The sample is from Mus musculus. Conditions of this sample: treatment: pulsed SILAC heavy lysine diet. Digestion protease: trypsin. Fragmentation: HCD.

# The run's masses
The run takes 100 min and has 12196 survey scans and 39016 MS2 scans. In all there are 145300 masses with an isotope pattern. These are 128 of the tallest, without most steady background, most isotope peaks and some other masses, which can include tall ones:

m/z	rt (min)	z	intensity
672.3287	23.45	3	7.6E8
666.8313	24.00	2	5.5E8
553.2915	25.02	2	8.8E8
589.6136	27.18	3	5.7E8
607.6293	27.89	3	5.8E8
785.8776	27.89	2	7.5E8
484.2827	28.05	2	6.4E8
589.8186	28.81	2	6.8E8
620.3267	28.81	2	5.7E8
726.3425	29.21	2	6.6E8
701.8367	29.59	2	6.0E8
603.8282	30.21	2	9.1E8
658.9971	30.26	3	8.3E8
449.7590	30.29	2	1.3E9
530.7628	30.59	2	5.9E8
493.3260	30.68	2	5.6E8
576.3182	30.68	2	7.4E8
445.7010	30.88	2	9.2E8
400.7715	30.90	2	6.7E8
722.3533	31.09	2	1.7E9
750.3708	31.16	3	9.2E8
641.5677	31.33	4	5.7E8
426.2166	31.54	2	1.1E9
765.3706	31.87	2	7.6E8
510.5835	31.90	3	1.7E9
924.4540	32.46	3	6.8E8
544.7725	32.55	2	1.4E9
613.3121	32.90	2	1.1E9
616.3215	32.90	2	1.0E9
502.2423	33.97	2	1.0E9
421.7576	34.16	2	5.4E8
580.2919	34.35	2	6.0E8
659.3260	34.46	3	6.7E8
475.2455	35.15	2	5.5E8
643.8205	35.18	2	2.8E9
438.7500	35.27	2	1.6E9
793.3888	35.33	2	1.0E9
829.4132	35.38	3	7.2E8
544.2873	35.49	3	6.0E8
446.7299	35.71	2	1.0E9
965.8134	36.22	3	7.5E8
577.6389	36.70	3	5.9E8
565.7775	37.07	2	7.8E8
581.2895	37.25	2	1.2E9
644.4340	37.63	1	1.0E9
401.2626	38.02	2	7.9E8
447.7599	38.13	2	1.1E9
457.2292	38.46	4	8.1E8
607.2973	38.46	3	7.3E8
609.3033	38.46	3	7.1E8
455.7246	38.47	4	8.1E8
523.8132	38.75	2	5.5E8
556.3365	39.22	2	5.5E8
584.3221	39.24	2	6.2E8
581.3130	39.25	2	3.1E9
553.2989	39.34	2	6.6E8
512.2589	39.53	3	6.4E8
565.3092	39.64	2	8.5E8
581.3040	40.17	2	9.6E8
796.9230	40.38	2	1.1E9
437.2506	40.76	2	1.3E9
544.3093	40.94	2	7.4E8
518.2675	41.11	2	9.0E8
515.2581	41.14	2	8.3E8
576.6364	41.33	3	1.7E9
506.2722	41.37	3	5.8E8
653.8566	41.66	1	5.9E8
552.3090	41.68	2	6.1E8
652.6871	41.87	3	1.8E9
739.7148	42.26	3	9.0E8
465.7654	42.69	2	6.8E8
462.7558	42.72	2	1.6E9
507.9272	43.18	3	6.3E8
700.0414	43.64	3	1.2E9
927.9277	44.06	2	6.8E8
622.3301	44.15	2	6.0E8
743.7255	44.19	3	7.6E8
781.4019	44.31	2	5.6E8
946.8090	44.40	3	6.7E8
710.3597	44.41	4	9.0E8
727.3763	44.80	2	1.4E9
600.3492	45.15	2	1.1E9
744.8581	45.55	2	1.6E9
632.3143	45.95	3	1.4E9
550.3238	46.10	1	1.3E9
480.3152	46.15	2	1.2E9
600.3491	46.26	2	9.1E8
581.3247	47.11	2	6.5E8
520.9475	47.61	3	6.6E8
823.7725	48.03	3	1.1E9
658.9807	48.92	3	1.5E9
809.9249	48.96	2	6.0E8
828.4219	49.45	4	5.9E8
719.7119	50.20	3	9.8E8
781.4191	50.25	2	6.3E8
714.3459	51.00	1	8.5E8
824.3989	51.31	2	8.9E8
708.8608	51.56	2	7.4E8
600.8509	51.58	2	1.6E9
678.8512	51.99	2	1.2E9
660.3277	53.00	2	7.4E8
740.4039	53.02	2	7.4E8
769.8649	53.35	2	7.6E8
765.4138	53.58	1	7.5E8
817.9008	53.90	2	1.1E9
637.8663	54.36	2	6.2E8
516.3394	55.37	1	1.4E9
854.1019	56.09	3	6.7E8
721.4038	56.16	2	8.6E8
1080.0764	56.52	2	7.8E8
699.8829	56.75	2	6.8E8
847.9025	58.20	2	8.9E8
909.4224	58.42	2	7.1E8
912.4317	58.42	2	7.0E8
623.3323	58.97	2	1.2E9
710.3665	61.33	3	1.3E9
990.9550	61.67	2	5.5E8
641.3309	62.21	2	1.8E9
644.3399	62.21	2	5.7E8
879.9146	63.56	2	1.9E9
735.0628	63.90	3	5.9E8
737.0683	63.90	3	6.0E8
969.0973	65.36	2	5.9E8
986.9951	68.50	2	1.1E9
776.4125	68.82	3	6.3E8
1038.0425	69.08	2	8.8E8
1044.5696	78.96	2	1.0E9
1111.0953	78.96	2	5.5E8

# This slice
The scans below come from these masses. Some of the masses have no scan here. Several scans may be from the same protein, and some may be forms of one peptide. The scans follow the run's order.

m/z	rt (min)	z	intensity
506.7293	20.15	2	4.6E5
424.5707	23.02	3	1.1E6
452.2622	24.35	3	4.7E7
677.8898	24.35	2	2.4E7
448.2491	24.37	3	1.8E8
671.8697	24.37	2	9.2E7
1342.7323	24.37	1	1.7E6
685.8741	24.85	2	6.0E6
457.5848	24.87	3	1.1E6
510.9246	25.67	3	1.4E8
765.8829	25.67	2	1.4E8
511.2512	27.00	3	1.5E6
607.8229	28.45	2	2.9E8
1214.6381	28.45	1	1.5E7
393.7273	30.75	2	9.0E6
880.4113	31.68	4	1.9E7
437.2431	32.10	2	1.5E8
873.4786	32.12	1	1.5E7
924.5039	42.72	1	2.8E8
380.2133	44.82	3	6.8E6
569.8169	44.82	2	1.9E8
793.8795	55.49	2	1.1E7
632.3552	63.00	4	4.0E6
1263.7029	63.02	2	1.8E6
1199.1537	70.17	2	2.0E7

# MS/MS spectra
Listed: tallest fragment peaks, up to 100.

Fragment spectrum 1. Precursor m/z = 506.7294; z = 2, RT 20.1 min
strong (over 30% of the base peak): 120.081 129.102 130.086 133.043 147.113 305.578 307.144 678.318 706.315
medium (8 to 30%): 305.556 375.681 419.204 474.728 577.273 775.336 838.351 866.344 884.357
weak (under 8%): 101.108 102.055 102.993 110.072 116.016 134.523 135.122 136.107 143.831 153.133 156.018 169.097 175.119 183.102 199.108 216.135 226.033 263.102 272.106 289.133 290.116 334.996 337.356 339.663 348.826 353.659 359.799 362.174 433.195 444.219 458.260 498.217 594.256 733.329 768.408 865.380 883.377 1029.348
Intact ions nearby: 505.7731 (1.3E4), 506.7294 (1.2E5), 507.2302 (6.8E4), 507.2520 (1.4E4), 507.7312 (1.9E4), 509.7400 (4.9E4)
Peak annotations: [(147.113, "y1 +K"), (307.144, "y2 +C(cam)"), (594.256, "y5 +TGE"), (375.681, "y6^2 +R"), (865.380, "y7 +D"), (433.195, "y7^2"), (263.102, "b2 +FD"), (419.204, "b3 +R"), (577.273, "b5 +TG"), (706.315, "b6 +E"), (353.659, "b6^2"), (866.344, "b7 +C(cam)"), (129.102, "y1-18"), (130.086, "y1-17"), (289.133, "y2-18"), (290.116, "y2-17"), (733.329, "y6-17"), (678.318, "a6"), (838.351, "a7"), (498.217, "precursor-17^2"), (444.219, "internal-RTGE"), (101.108, "K immonium"), (102.055, "E immonium"), (120.081, "F immonium"), (133.043, "C(cam) immonium")]
What it could be:
* FDRTGEC(cam)K (0.99)

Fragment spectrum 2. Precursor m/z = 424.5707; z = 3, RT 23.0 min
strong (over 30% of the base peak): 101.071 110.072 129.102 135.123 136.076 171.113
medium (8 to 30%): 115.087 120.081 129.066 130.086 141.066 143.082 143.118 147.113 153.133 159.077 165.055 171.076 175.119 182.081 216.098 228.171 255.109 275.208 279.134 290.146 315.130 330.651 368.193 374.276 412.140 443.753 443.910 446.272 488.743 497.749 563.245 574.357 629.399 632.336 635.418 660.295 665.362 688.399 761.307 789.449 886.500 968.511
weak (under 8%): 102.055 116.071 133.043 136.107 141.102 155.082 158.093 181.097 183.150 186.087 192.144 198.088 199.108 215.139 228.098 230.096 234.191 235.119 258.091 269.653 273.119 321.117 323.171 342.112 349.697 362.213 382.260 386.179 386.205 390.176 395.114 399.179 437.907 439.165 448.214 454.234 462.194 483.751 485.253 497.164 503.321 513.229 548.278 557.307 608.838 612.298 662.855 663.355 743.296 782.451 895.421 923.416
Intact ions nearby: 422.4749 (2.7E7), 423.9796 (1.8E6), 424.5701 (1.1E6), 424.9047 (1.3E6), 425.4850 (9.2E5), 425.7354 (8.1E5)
Peak annotations: [(147.113, "y1 +K"), (275.208, "y2 +K"), (374.276, "y3 +V"), (503.321, "y4 +E"), (574.357, "y5 +A"), (688.399, "y6 +N"), (789.449, "y7 +T"), (886.500, "y8 +P"), (443.753, "y8^2"), (171.113, "b2 +LG"), (386.205, "b4 +TN"), (129.102, "y1-18"), (130.086, "y1-17"), (368.193, "b4-18"), (143.118, "a2"), (102.055, "E immonium")]
What it could be:
* LGTNPTNAEVKK (0.99)

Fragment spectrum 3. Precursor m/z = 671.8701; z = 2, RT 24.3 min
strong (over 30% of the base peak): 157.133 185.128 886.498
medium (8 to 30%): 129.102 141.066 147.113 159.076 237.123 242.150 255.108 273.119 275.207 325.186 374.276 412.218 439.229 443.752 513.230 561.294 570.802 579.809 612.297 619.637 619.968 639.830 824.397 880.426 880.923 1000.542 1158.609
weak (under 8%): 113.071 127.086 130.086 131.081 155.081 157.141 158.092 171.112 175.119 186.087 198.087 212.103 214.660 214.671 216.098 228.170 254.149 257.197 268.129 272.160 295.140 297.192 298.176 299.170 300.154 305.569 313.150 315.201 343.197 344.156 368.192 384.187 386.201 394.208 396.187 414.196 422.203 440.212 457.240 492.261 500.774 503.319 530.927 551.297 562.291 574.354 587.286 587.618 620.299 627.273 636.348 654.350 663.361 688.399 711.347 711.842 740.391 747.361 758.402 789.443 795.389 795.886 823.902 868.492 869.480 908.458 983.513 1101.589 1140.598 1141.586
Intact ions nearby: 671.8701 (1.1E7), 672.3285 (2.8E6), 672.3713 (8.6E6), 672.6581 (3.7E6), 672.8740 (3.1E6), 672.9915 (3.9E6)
Against scan 2, the neutral mass is about 71.04 Da heavier. Recurring here: that scan's y2, y3, y4, y5, y6, y7, y8 and y8^2. Moved by the same mass: that scan's b2 to 242.150 (b3 here), b4 to 457.240 (b5 here).
Peak annotations: [(147.113, "y1 +K"), (275.207, "y2 +K"), (374.276, "y3 +V"), (503.319, "y4 +E"), (574.354, "y5 +A"), (688.399, "y6 +N"), (789.443, "y7 +T"), (886.498, "y8 +P"), (443.752, "y8^2"), (1000.542, "y9 +N"), (500.774, "y9^2"), (1101.589, "y10 +T"), (551.297, "y10^2"), (1158.609, "y11 +G"), (579.809, "y11^2"), (636.348, "y12^2 +L"), (185.128, "b2 +AL"), (242.150, "b3 +G"), (343.197, "b4 +T"), (457.240, "b5 +N"), (129.102, "y1-18"), (130.086, "y1-17"), (257.197, "y2-18"), (868.492, "y8-18"), (983.513, "y9-17"), (492.261, "y9-17^2"), (1140.598, "y11-18"), (1141.586, "y11-17"), (570.802, "y11-18^2"), (325.186, "b4-18"), (439.229, "b5-18"), (440.212, "b5-17"), (157.133, "a2"), (315.201, "a4"), (663.361, "precursor-17^2"), (131.081, "internal-GT-28"), (141.066, "internal-GT-18"), (158.092, "internal-NA-28"), (159.076, "internal-GT"), (171.112, "internal-LG"), (186.087, "internal-NA"), (198.087, "internal-TN-18"), (212.103, "internal-NP"), (216.098, "internal-TN"), (228.170, "internal-VK"), (254.149, "internal-LGT-18"), (255.108, "internal-GTN-18"), (272.160, "internal-LGT"), (273.119, "internal-GTN"), (295.140, "internal-TNP-18"), (300.154, "internal-AEV"), (313.150, "internal-TNP"), (384.187, "internal-PTNA"), (386.201, "internal-LGTN"), (414.196, "internal-TNPT"), (513.230, "internal-PTNAE"), (612.297, "internal-PTNAEV")]
What it could be:
* ALGTNPTNAEVKK (0.99)

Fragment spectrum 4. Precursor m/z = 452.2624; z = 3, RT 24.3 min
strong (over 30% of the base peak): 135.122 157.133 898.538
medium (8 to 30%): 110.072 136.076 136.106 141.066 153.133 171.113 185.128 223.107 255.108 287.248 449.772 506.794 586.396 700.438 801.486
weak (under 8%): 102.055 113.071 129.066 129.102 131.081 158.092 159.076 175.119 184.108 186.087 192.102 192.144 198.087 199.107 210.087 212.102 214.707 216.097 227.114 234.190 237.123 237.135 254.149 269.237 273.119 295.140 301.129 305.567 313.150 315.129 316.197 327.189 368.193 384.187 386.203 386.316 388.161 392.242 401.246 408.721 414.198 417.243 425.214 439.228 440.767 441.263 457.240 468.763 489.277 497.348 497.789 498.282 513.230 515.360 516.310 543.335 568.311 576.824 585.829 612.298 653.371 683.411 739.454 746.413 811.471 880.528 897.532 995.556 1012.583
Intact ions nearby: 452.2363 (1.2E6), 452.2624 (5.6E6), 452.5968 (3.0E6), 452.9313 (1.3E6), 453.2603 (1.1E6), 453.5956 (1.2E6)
Against scan 3, this peptide measures about 12.04 Da heavier. The peaks in common include that scan's b2 and b5. Shifted by that mass: that scan's y2 to 287.248, y3 to 386.316, y4 to 515.360, y5 to 586.396, y6 to 700.438.
Peak annotations: [(153.133, "y1 +K(+6)"), (287.248, "y2 +K(+6)"), (386.316, "y3 +V"), (515.360, "y4 +E"), (586.396, "y5 +A"), (700.438, "y6 +N"), (801.486, "y7 +T"), (401.246, "y7^2"), (898.538, "y8 +P"), (449.772, "y8^2"), (1012.583, "y9 +N"), (506.794, "y9^2"), (585.829, "y11^2 +GT"), (185.128, "b2 +AL"), (457.240, "b5 +GTN"), (135.122, "y1-18"), (136.106, "y1-17"), (269.237, "y2-18"), (497.348, "y4-18"), (683.411, "y6-17"), (392.242, "y7-18^2"), (880.528, "y8-18"), (440.767, "y8-18^2"), (441.263, "y8-17^2"), (995.556, "y9-17"), (497.789, "y9-18^2"), (498.282, "y9-17^2"), (576.824, "y11-18^2"), (439.228, "b5-18"), (157.133, "a2"), (131.081, "internal-GT-28"), (141.066, "internal-GT-18"), (158.092, "internal-NA-28"), (159.076, "internal-GT"), (171.113, "internal-LG"), (184.108, "internal-NP-28"), (186.087, "internal-NA"), (198.087, "internal-TN-18"), (199.107, "internal-PT"), (212.102, "internal-NP"), (216.097, "internal-TN"), (234.190, "internal-VK(+6)"), (255.108, "internal-GTN-18"), (273.119, "internal-GTN"), (295.140, "internal-TNP-18"), (313.150, "internal-TNP"), (315.129, "internal-NAE"), (384.187, "internal-PTNA"), (386.203, "internal-LGTN"), (414.198, "internal-TNPT"), (513.230, "internal-PTNAE"), (612.298, "internal-PTNAEV"), (102.055, "E immonium")]
What it could be:
* ALGTNPTNAEVK(+6)K(+6) (0.99)

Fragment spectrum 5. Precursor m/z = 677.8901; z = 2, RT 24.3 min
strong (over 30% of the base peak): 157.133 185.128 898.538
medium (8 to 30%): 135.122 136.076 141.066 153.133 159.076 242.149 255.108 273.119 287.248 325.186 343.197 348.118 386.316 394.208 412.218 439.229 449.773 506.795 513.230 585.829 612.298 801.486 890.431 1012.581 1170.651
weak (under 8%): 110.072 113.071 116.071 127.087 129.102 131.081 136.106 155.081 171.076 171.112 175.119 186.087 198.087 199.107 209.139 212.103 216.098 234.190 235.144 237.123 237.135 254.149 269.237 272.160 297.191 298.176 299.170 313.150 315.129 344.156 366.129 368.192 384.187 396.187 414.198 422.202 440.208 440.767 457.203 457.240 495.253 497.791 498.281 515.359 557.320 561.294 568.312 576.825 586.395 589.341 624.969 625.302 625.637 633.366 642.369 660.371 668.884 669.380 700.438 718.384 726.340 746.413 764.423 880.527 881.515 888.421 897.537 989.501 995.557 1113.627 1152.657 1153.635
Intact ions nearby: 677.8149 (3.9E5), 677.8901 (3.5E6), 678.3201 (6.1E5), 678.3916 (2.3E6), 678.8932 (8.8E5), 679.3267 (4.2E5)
The same neutral mass as scan 4, at another charge and at about the same time. The peaks in common include that scan's y5, y6, y7, y8, y8^2, y9, y9^2 and y11^2.
Peak annotations: [(153.133, "y1 +K(+6)"), (287.248, "y2 +K(+6)"), (386.316, "y3 +V"), (515.359, "y4 +E"), (586.395, "y5 +A"), (700.438, "y6 +N"), (801.486, "y7 +T"), (898.538, "y8 +P"), (449.773, "y8^2"), (1012.581, "y9 +N"), (506.795, "y9^2"), (1113.627, "y10 +T"), (557.320, "y10^2"), (1170.651, "y11 +G"), (585.829, "y11^2"), (642.369, "y12^2 +L"), (185.128, "b2 +AL"), (242.149, "b3 +G"), (343.197, "b4 +T"), (457.240, "b5 +N"), (135.122, "y1-18"), (136.106, "y1-17"), (269.237, "y2-18"), (880.527, "y8-18"), (881.515, "y8-17"), (440.767, "y8-18^2"), (995.557, "y9-17"), (497.791, "y9-18^2"), (498.281, "y9-17^2"), (576.825, "y11-18^2"), (633.366, "y12-18^2"), (325.186, "b4-18"), (439.229, "b5-18"), (440.208, "b5-17"), (157.133, "a2"), (668.884, "precursor-18^2"), (669.380, "precursor-17^2"), (131.081, "internal-GT-28"), (141.066, "internal-GT-18"), (159.076, "internal-GT"), (171.112, "internal-LG"), (186.087, "internal-NA"), (198.087, "internal-TN-18"), (199.107, "internal-PT"), (212.103, "internal-NP"), (216.098, "internal-TN"), (234.190, "internal-VK(+6)"), (254.149, "internal-LGT-18"), (255.108, "internal-GTN-18"), (272.160, "internal-LGT"), (273.119, "internal-GTN"), (313.150, "internal-TNP"), (315.129, "internal-NAE"), (384.187, "internal-PTNA"), (414.198, "internal-TNPT"), (513.230, "internal-PTNAE"), (612.298, "internal-PTNAEV")]
What it could be:
* ALGTNPTNAEVK(+6)K(+6) (0.99)

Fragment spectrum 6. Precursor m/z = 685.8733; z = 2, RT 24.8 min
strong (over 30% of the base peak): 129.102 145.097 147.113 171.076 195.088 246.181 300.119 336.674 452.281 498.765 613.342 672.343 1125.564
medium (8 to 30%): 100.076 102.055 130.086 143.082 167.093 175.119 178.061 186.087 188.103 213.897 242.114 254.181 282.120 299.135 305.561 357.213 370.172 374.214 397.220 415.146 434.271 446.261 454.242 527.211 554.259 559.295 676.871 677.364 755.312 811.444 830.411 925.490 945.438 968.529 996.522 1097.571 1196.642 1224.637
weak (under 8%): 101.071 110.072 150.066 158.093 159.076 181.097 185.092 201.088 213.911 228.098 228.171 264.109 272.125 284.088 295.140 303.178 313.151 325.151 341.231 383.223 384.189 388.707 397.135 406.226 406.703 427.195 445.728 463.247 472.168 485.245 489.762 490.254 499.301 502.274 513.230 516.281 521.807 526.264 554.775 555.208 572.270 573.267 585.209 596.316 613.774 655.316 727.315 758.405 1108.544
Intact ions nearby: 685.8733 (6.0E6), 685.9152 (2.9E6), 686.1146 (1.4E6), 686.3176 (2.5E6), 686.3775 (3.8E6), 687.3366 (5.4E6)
Peak annotations: [(147.113, "y1 +K"), (246.181, "y2 +V"), (446.261, "y4 +AE"), (758.405, "y7 +PTN"), (341.231, "b3 +RAL"), (499.301, "b5 +GT"), (613.342, "b6 +N"), (811.444, "b8 +PT"), (406.226, "b8^2"), (925.490, "b9 +N"), (463.247, "b9^2"), (996.522, "b10 +A"), (498.765, "b10^2"), (1125.564, "b11 +E"), (1224.637, "b12 +V"), (129.102, "y1-18"), (130.086, "y1-17"), (228.171, "y2-18"), (357.213, "y3-18"), (596.316, "b6-17"), (397.220, "b8-18^2"), (454.242, "b9-18^2"), (489.762, "b10-18^2"), (490.254, "b10-17^2"), (1108.544, "b11-17"), (554.775, "b11-17^2"), (968.529, "a10"), (1097.571, "a11"), (1196.642, "a12"), (676.871, "precursor-18^2"), (677.364, "precursor-17^2"), (295.140, "internal-TNP-18"), (313.151, "internal-TNP"), (370.172, "internal-GTNP"), (384.189, "internal-PTNA"), (427.195, "internal-NPTN"), (513.230, "internal-PTNAE"), (102.055, "E immonium")]
What it could be:
* RALGTNPTNAEVK (0.99)

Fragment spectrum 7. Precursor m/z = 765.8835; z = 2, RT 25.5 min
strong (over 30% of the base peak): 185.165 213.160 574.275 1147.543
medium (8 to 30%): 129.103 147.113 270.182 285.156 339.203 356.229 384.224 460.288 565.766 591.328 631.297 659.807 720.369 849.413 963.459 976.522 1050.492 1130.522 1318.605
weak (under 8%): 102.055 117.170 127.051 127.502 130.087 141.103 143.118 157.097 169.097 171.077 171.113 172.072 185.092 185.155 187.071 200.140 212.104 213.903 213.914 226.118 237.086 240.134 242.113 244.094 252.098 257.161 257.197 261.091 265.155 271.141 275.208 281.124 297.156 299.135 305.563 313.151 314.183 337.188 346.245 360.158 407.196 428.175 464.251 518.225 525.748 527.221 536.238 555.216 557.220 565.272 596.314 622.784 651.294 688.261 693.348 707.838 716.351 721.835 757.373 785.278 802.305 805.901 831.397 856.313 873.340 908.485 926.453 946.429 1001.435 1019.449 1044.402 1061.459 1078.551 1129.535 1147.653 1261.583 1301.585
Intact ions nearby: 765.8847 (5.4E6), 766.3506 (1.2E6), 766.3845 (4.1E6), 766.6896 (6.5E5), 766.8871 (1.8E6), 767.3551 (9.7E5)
Peak annotations: [(147.113, "y1 +K"), (275.208, "y2 +K"), (346.245, "y3 +A"), (460.288, "y4 +N"), (591.328, "y5 +M"), (720.369, "y6 +E"), (849.413, "y7 +E"), (963.459, "y8 +N"), (1050.492, "y9 +S"), (525.748, "y9^2"), (1147.543, "y10 +P"), (574.275, "y10^2"), (1261.583, "y11 +N"), (631.297, "y11^2"), (1318.605, "y12 +G"), (659.807, "y12^2"), (716.351, "y13^2 +L"), (213.160, "b2 +VL"), (270.182, "b3 +G"), (384.224, "b4 +N"), (129.103, "y1-18"), (130.087, "y1-17"), (257.197, "y2-18"), (831.397, "y7-18"), (946.429, "y8-17"), (1129.535, "y10-18"), (1130.522, "y10-17"), (565.272, "y10-18^2"), (565.766, "y10-17^2"), (622.784, "y11-17^2"), (1301.585, "y12-17"), (651.294, "y12-17^2"), (707.838, "y13-17^2"), (464.251, "b5-17"), (185.165, "a2"), (356.229, "a4"), (757.373, "precursor-17^2"), (143.118, "internal-LG-28"), (157.097, "internal-PS-28"), (171.113, "internal-LG"), (172.072, "internal-GN"), (185.092, "internal-PS"), (200.140, "internal-AK"), (212.104, "internal-NP"), (244.094, "internal-NE"), (261.091, "internal-EM"), (281.124, "internal-NPS-18"), (285.156, "internal-LGN"), (299.135, "internal-NPS"), (314.183, "internal-NAK"), (428.175, "internal-PSNE"), (557.220, "internal-PSNEE"), (688.261, "internal-PSNEEM"), (102.055, "E immonium")]
What it could be:
* VLGNPSNEEMNAKK (0.99)

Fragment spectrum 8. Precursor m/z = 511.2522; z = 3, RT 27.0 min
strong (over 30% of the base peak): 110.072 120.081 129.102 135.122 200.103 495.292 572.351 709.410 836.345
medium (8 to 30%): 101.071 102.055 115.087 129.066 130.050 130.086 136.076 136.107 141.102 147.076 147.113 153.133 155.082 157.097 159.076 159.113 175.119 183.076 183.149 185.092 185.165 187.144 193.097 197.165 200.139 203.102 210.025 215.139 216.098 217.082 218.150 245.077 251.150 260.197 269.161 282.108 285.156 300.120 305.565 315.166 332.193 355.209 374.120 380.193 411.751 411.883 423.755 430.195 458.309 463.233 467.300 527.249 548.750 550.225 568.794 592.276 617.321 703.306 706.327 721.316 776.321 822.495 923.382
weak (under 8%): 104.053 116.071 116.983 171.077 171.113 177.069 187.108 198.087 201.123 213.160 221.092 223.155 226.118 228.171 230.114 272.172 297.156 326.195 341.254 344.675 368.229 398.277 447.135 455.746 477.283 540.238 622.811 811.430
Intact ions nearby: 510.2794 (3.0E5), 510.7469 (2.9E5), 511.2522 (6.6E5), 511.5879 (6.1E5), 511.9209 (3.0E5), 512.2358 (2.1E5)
Peak annotations: [(147.113, "y1 +K"), (218.150, "y2 +A"), (332.193, "y3 +N"), (463.233, "y4 +M"), (592.276, "y5 +E"), (721.316, "y6 +E"), (836.345, "y7 +N(deam)"), (923.382, "y8 +S"), (228.171, "b2 +KV"), (341.254, "b3 +L"), (398.277, "b4 +G"), (811.430, "b8"), (129.102, "y1-18"), (130.086, "y1-17"), (200.139, "y2-18"), (201.123, "y2-17"), (315.166, "y3-17"), (703.306, "y6-18"), (495.292, "b5-17"), (282.108, "internal-PSN(deam)-18"), (285.156, "internal-LGN"), (300.120, "internal-PSN(deam)"), (374.120, "internal-N(deam)EE"), (102.055, "E immonium"), (104.053, "M immonium")]
What it could be:
* KVLGNPSN(deam)EEMNAK (0.98)

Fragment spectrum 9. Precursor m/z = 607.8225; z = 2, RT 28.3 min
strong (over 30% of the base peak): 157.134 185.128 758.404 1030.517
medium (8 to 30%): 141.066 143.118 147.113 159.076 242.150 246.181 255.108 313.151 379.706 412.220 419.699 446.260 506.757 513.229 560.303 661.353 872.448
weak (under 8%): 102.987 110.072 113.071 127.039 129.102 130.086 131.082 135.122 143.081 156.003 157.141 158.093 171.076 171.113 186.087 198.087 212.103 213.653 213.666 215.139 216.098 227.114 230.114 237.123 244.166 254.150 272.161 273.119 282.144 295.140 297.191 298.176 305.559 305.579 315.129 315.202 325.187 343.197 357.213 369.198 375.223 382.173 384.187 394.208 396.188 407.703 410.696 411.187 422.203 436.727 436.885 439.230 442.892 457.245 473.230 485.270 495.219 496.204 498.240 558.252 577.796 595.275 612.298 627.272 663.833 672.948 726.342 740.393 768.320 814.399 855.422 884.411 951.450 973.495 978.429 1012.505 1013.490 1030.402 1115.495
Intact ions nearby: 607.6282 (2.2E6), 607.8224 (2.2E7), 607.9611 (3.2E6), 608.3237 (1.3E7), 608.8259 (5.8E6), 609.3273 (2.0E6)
Compared with scan 3, the neutral mass is about 128.10 Da lighter. The peaks in common include scan 3's b2, b3, b4, b5 and y1. Shifted by that mass: that scan's y3 to 246.181 (y2 here), y4 to 375.223 (y3 here), y5 to 446.260 (y4 here), y6 to 560.303 (y5 here), y7 to 661.353 (y6 here).
Peak annotations: [(147.113, "y1 +K"), (246.181, "y2 +V"), (375.223, "y3 +E"), (446.260, "y4 +A"), (560.303, "y5 +N"), (661.353, "y6 +T"), (758.404, "y7 +P"), (379.706, "y7^2"), (872.448, "y8 +N"), (436.727, "y8^2"), (973.495, "y9 +T"), (1030.517, "y10 +G"), (185.128, "b2 +AL"), (242.150, "b3 +G"), (343.197, "b4 +T"), (457.245, "b5 +N"), (129.102, "y1-18"), (130.086, "y1-17"), (357.213, "y3-18"), (740.393, "y7-18"), (855.422, "y8-17"), (1012.505, "y10-18"), (1013.490, "y10-17"), (506.757, "y10-18^2"), (325.187, "b4-18"), (439.230, "b5-18"), (951.450, "b10-18"), (157.134, "a2"), (315.202, "a4"), (131.082, "internal-GT-28"), (141.066, "internal-GT-18"), (143.118, "internal-LG-28"), (158.093, "internal-NA-28"), (159.076, "internal-GT"), (171.113, "internal-LG"), (186.087, "internal-NA"), (198.087, "internal-TN-18"), (212.103, "internal-NP"), (216.098, "internal-TN"), (254.150, "internal-LGT-18"), (255.108, "internal-GTN-18"), (272.161, "internal-LGT"), (273.119, "internal-GTN"), (295.140, "internal-TNP-18"), (313.151, "internal-TNP"), (315.129, "internal-NAE"), (384.187, "internal-PTNA"), (513.229, "internal-PTNAE"), (612.298, "internal-PTNAEV")]
What it could be:
* ALGTNPTNAEVK (0.99)

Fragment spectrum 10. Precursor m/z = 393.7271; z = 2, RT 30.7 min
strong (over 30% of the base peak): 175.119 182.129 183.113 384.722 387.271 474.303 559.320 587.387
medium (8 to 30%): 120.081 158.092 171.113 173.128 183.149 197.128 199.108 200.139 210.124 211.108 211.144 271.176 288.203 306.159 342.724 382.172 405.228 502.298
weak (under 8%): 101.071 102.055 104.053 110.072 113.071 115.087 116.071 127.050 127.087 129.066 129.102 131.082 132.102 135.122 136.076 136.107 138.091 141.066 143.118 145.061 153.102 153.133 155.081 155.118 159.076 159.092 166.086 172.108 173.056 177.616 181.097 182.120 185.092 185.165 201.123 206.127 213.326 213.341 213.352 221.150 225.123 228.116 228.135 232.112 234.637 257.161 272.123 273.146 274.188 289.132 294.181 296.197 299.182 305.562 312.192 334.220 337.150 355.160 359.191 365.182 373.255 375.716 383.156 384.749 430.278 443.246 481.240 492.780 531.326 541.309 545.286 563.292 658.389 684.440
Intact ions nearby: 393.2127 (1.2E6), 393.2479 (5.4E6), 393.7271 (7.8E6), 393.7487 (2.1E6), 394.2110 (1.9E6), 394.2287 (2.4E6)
Peak annotations: [(175.119, "y1 +R"), (288.203, "y2 +L"), (387.271, "y3 +V"), (502.298, "y4 +D"), (559.320, "y5 +G"), (658.389, "y6 +V"), (228.135, "b2 +QV"), (158.092, "y1-17"), (271.176, "y2-17"), (541.309, "y5-18"), (210.124, "b2-18"), (211.108, "b2-17"), (382.172, "b4-18"), (383.156, "b4-17"), (481.240, "b5-18"), (101.071, "a1"), (200.139, "a2"), (257.161, "a3"), (384.722, "precursor-18^2"), (272.123, "internal-VGD")]
What it could be:
* QVGDVLR (0.99)

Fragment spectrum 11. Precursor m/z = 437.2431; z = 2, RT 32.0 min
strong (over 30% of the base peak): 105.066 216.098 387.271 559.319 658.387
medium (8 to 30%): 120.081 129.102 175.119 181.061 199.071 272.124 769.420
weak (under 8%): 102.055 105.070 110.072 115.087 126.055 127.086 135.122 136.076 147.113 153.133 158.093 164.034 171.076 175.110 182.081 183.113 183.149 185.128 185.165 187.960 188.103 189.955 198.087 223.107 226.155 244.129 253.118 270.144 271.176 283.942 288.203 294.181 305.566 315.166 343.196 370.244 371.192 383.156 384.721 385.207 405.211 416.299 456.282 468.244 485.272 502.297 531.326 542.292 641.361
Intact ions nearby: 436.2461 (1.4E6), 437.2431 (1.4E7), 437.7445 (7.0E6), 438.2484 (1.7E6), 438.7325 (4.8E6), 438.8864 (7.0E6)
Compared with scan 10, this peptide measures about 87.03 Da heavier. Recurring here: scan 10's y1, y2, y3, y4, y5 and y6. Moved by the same mass: scan 10's b2 to 315.166 (b3 here).
Peak annotations: [(175.119, "y1 +R"), (288.203, "y2 +L"), (387.271, "y3 +V"), (502.297, "y4 +D"), (559.319, "y5 +G"), (658.387, "y6 +V"), (216.098, "b2 +SQ"), (315.166, "b3 +V"), (158.093, "y1-17"), (271.176, "y2-17"), (370.244, "y3-17"), (485.272, "y4-17"), (542.292, "y5-17"), (641.361, "y6-17"), (769.420, "y7-17"), (384.721, "y7-18^2"), (198.087, "b2-18"), (199.071, "b2-17"), (188.103, "a2"), (272.124, "internal-VGD"), (371.192, "internal-VGDV"), (385.207, "internal-GDVL")]
What it could be:
* SQVGDVLR (0.99)

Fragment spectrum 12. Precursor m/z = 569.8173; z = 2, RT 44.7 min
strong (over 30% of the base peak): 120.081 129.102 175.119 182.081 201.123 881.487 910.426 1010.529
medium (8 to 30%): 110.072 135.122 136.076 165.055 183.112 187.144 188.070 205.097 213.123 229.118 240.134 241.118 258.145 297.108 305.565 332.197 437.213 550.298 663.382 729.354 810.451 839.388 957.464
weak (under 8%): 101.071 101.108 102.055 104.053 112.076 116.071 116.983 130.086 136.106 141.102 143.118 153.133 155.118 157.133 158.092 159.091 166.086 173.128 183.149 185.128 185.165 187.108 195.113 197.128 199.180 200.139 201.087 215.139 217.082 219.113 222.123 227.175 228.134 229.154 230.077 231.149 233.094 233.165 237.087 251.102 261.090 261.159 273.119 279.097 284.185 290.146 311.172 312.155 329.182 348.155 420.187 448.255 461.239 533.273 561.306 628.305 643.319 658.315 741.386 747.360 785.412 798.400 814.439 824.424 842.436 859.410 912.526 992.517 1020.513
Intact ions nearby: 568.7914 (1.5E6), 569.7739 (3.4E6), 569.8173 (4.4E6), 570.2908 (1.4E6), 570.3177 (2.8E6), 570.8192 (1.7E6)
Peak annotations: [(175.119, "y1 +R"), (290.146, "y2 +D"), (437.213, "y3 +F"), (550.298, "y4 +L"), (663.382, "y5 +L"), (332.197, "y5^2"), (810.451, "y6 +F"), (881.487, "y7 +A"), (1010.529, "y8 +E"), (258.145, "b2 +KE"), (329.182, "b3 +A"), (158.092, "y1-17"), (273.119, "y2-17"), (420.187, "y3-17"), (533.273, "y4-17"), (992.517, "y8-18"), (240.134, "b2-18"), (241.118, "b2-17"), (311.172, "b3-18"), (312.155, "b3-17"), (101.108, "a1"), (561.306, "precursor-17^2"), (348.155, "internal-EAF"), (461.239, "internal-EAFL"), (102.055, "E immonium"), (120.081, "F immonium")]
What it could be:
* KEAFLLFDR (0.99)

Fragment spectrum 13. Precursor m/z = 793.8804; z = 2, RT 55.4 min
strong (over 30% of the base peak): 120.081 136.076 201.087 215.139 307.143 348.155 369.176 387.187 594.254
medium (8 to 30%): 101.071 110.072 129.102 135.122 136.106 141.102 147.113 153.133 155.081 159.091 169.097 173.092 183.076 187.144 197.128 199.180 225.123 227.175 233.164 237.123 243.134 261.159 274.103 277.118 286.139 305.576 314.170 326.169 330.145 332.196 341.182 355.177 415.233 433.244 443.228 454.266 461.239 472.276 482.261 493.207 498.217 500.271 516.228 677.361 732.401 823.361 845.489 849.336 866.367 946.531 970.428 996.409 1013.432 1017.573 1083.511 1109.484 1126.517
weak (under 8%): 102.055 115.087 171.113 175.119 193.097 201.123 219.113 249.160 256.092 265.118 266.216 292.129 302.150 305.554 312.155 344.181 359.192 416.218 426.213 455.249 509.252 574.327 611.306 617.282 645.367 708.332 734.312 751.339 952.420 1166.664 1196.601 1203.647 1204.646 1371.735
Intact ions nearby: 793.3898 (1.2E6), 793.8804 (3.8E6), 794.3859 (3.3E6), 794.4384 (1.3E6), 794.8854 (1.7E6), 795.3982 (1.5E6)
Compared with scan 1, this peptide measures about 574.30 Da heavier. Shared peaks include scan 1's y1, y2 and y5.
Peak annotations: [(147.113, "y1 +K"), (307.143, "y2 +C(cam)"), (493.207, "y4 +GE"), (594.254, "y5 +T"), (751.339, "y6 +R(cit)"), (866.367, "y7 +D"), (1013.432, "y8 +F"), (1126.517, "y9 +L"), (201.087, "b2 +EA"), (348.155, "b3 +F"), (461.239, "b4 +L"), (574.327, "b5 +L"), (129.102, "y1-18"), (734.312, "y6-17"), (849.336, "y7-17"), (996.409, "y8-17"), (498.217, "y8-18^2"), (1109.484, "y9-17"), (183.076, "b2-18"), (330.145, "b3-18"), (443.228, "b4-18"), (102.055, "a1"), (173.092, "a2"), (433.244, "a4"), (332.196, "internal-AFL"), (120.081, "F immonium")]
What it could be:
* EAFLLFDR(cit)TGEC(cam)K (0.90)

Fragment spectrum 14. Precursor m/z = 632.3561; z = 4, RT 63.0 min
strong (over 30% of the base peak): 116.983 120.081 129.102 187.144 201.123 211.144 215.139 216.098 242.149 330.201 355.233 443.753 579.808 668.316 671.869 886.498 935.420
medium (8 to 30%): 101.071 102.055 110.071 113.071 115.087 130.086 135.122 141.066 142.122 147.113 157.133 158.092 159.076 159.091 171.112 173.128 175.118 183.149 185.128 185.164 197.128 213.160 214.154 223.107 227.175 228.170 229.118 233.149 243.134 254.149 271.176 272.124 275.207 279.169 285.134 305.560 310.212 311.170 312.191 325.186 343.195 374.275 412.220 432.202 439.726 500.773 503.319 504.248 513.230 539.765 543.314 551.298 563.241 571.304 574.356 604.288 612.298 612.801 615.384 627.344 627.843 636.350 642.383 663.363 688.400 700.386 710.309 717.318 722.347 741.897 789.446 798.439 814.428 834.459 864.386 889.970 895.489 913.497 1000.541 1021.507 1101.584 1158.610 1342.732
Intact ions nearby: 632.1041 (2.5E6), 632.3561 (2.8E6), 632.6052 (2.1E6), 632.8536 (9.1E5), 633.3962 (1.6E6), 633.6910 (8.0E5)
Peak annotations: [(147.113, "y1 +K"), (275.207, "y2 +K"), (374.275, "y3 +V"), (503.319, "y4 +E"), (574.356, "y5 +A"), (688.400, "y6 +N"), (789.446, "y7 +T"), (886.498, "y8 +P"), (443.753, "y8^2"), (1000.541, "y9 +N"), (500.773, "y9^2"), (1101.584, "y10 +T"), (551.298, "y10^2"), (1158.610, "y11 +G"), (579.808, "y11^2"), (636.350, "y12^2 +L"), (1342.732, "y13 +A"), (671.869, "y13^2"), (215.139, "b2 +IT"), (543.314, "b5 +LSQ"), (642.383, "b6 +V"), (814.428, "b8 +GD"), (913.497, "b9 +V"), (129.102, "y1-18"), (130.086, "y1-17"), (279.169, "y5-17^2"), (627.843, "y12-17^2"), (197.128, "b2-18"), (310.212, "b3-18"), (895.489, "b9-18"), (187.144, "a2"), (242.149, "internal-ALG"), (272.124, "internal-VGD"), (343.195, "internal-ALGT"), (513.230, "internal-PTNAE"), (612.298, "internal-PTNAEV"), (101.071, "Q immonium"), (102.055, "E immonium")]
What it could be:
* ITLSQVGDVLRALGTNPTNAEVKK as its M+2 isotope (0.90)

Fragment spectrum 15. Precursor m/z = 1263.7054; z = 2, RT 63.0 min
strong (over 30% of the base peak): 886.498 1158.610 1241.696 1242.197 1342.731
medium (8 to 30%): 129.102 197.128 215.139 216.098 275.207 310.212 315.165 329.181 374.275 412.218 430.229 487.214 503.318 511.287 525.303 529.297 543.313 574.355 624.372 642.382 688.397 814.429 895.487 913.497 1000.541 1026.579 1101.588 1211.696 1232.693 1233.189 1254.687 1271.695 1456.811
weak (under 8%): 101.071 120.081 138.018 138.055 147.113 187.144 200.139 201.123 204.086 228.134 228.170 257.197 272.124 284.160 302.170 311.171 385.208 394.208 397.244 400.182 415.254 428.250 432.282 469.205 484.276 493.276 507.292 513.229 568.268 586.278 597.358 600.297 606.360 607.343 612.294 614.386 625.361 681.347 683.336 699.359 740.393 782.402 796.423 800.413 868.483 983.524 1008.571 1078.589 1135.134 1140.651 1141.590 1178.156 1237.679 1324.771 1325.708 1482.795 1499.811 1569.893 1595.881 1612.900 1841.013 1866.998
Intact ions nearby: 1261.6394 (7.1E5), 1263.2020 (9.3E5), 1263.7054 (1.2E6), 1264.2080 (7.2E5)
Peak annotations: [(147.113, "y1 +K"), (275.207, "y2 +K"), (374.275, "y3 +V"), (503.318, "y4 +E"), (574.355, "y5 +A"), (688.397, "y6 +N"), (886.498, "y8 +PT"), (1000.541, "y9 +N"), (1101.588, "y10 +T"), (1158.610, "y11 +G"), (1271.695, "y12 +L"), (1342.731, "y13 +A"), (215.139, "b2 +IT"), (415.254, "b4 +LS"), (543.313, "b5 +Q"), (642.382, "b6 +V"), (814.429, "b8 +GD"), (913.497, "b9 +V"), (1026.579, "b10 +L"), (868.483, "b17^2"), (129.102, "y1-18"), (257.197, "y2-18"), (1141.590, "y11-17"), (1325.708, "y13-17"), (197.128, "b2-18"), (310.212, "b3-18"), (397.244, "b4-18"), (525.303, "b5-18"), (624.372, "b6-18"), (625.361, "b6-17"), (796.423, "b8-18"), (895.487, "b9-18"), (1008.571, "b10-18"), (187.144, "a2"), (614.386, "a6"), (200.139, "internal-QV-28"), (201.123, "internal-LS"), (216.098, "internal-SQ"), (228.134, "internal-QV"), (228.170, "internal-VK"), (272.124, "internal-VGD"), (284.160, "internal-TLS-18"), (302.170, "internal-TLS"), (311.171, "internal-LSQ-18"), (315.165, "internal-SQV"), (329.181, "internal-LSQ"), (385.208, "internal-GDVL"), (400.182, "internal-QVGD"), (428.250, "internal-LSQV"), (430.229, "internal-TLSQ"), (513.229, "internal-PTNAE"), (612.294, "internal-PTNAEV"), (101.071, "Q immonium")]
What it could be:
* ITLSQVGDVLRALGTNPTNAEVKK as its M+2 isotope (0.90)
* ITLSQVGDVLRALGTN(deam)PTNAEVKK as its M+1 isotope (0.10)

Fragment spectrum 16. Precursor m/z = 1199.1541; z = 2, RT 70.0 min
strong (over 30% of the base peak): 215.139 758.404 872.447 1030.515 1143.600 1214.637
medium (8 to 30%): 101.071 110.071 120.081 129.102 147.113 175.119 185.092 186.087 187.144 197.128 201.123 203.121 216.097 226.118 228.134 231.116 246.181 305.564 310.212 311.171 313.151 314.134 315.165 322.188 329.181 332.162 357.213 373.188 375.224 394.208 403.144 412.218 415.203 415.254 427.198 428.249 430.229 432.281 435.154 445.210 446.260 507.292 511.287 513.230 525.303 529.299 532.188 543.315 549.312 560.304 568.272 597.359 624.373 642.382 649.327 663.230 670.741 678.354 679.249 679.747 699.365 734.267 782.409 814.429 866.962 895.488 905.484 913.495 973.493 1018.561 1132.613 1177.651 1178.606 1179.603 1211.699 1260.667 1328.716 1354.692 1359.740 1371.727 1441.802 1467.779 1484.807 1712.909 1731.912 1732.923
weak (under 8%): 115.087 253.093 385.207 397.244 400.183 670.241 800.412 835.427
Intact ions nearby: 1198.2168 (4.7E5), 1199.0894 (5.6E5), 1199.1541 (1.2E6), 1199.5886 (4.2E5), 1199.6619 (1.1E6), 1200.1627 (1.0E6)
Compared with scan 6, the neutral mass is about 1026.56 Da heavier. The peaks in common include scan 6's y1, y2, y4 and y7.
Peak annotations: [(147.113, "y1 +K"), (246.181, "y2 +V"), (375.224, "y3 +E"), (446.260, "y4 +A"), (560.304, "y5 +N"), (758.404, "y7 +PT"), (1371.727, "y13"), (1484.807, "y14 +L"), (215.139, "b2 +IT"), (415.254, "b4 +LS"), (543.315, "b5 +Q"), (642.382, "b6 +V"), (814.429, "b8 +GD"), (913.495, "b9 +V"), (129.102, "y1-18"), (357.213, "y3-18"), (428.249, "y4-18"), (1354.692, "y13-17"), (1467.779, "y14-17"), (197.128, "b2-18"), (310.212, "b3-18"), (397.244, "b4-18"), (525.303, "b5-18"), (624.373, "b6-18"), (895.488, "b9-18"), (187.144, "a2"), (311.171, "internal-LSQ-18"), (313.151, "internal-PTN"), (314.134, "internal-TN(deam)P"), (315.165, "internal-SQV"), (329.181, "internal-LSQ"), (385.207, "internal-GDVL"), (400.183, "internal-QVGD"), (430.229, "internal-TLSQ"), (513.230, "internal-PTNAE"), (101.071, "Q immonium")]
What it could be:
* ITLSQVGDVLRALGTN(deam)PTNAEVK (0.60)
* ITLSQVGDVLRALGTNPTNAEVK as its M+1 isotope (0.25)

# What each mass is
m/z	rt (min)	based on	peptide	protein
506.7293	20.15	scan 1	FDRTGEC(cam)K	Myl1
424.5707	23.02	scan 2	LGTNPTNAEVKK	Myl1
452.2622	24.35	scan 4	ALGTNPTNAEVK(+6)K(+6)	Myl1
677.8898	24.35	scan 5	ALGTNPTNAEVK(+6)K(+6)	Myl1
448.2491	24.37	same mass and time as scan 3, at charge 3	ALGTNPTNAEVKK	Myl1
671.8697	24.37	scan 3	ALGTNPTNAEVKK	Myl1
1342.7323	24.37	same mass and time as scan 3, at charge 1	ALGTNPTNAEVKK	Myl1
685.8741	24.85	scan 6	RALGTNPTNAEVK	Myl1
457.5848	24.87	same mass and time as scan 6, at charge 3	RALGTNPTNAEVK	Myl1
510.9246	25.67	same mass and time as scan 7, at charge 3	VLGNPSNEEMNAKK	Myl1
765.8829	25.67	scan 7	VLGNPSNEEMNAKK	Myl1
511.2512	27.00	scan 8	KVLGNPSN(deam)EEMNAK	Myl1
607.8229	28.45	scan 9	ALGTNPTNAEVK	Myl1
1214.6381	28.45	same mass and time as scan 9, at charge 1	ALGTNPTNAEVK	Myl1
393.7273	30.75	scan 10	QVGDVLR	Myl1 (or a close relative)
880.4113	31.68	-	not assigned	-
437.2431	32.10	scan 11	SQVGDVLR	Myl1
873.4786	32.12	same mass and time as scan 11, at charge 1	SQVGDVLR	Myl1
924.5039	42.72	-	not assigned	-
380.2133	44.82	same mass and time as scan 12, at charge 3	KEAFLLFDR	Myl1 (or a close relative)
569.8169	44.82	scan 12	KEAFLLFDR	Myl1 (or a close relative)
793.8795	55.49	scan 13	EAFLLFDR(cit)TGEC(cam)K	Myl1
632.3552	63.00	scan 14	ITLSQVGDVLRALGTNPTNAEVKK as its M+2 isotope	Myl1
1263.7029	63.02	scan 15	ITLSQVGDVLRALGTNPTNAEVKK as its M+2 isotope	Myl1
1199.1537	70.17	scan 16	ITLSQVGDVLRALGTN(deam)PTNAEVK (uncertain)	Myl1

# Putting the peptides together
- Scans 1, 2, 3, 4, 5, 6, 7, 8, 9, 10, 11, 12, 13, 14, 15 and 16: 13 peptides of Myosin light chain 1/3, skeletal muscle isoform (Myl1, P05977). These scans cover residues 50-101 of its 188 residues. 2 of the peptides could also come from a close relative.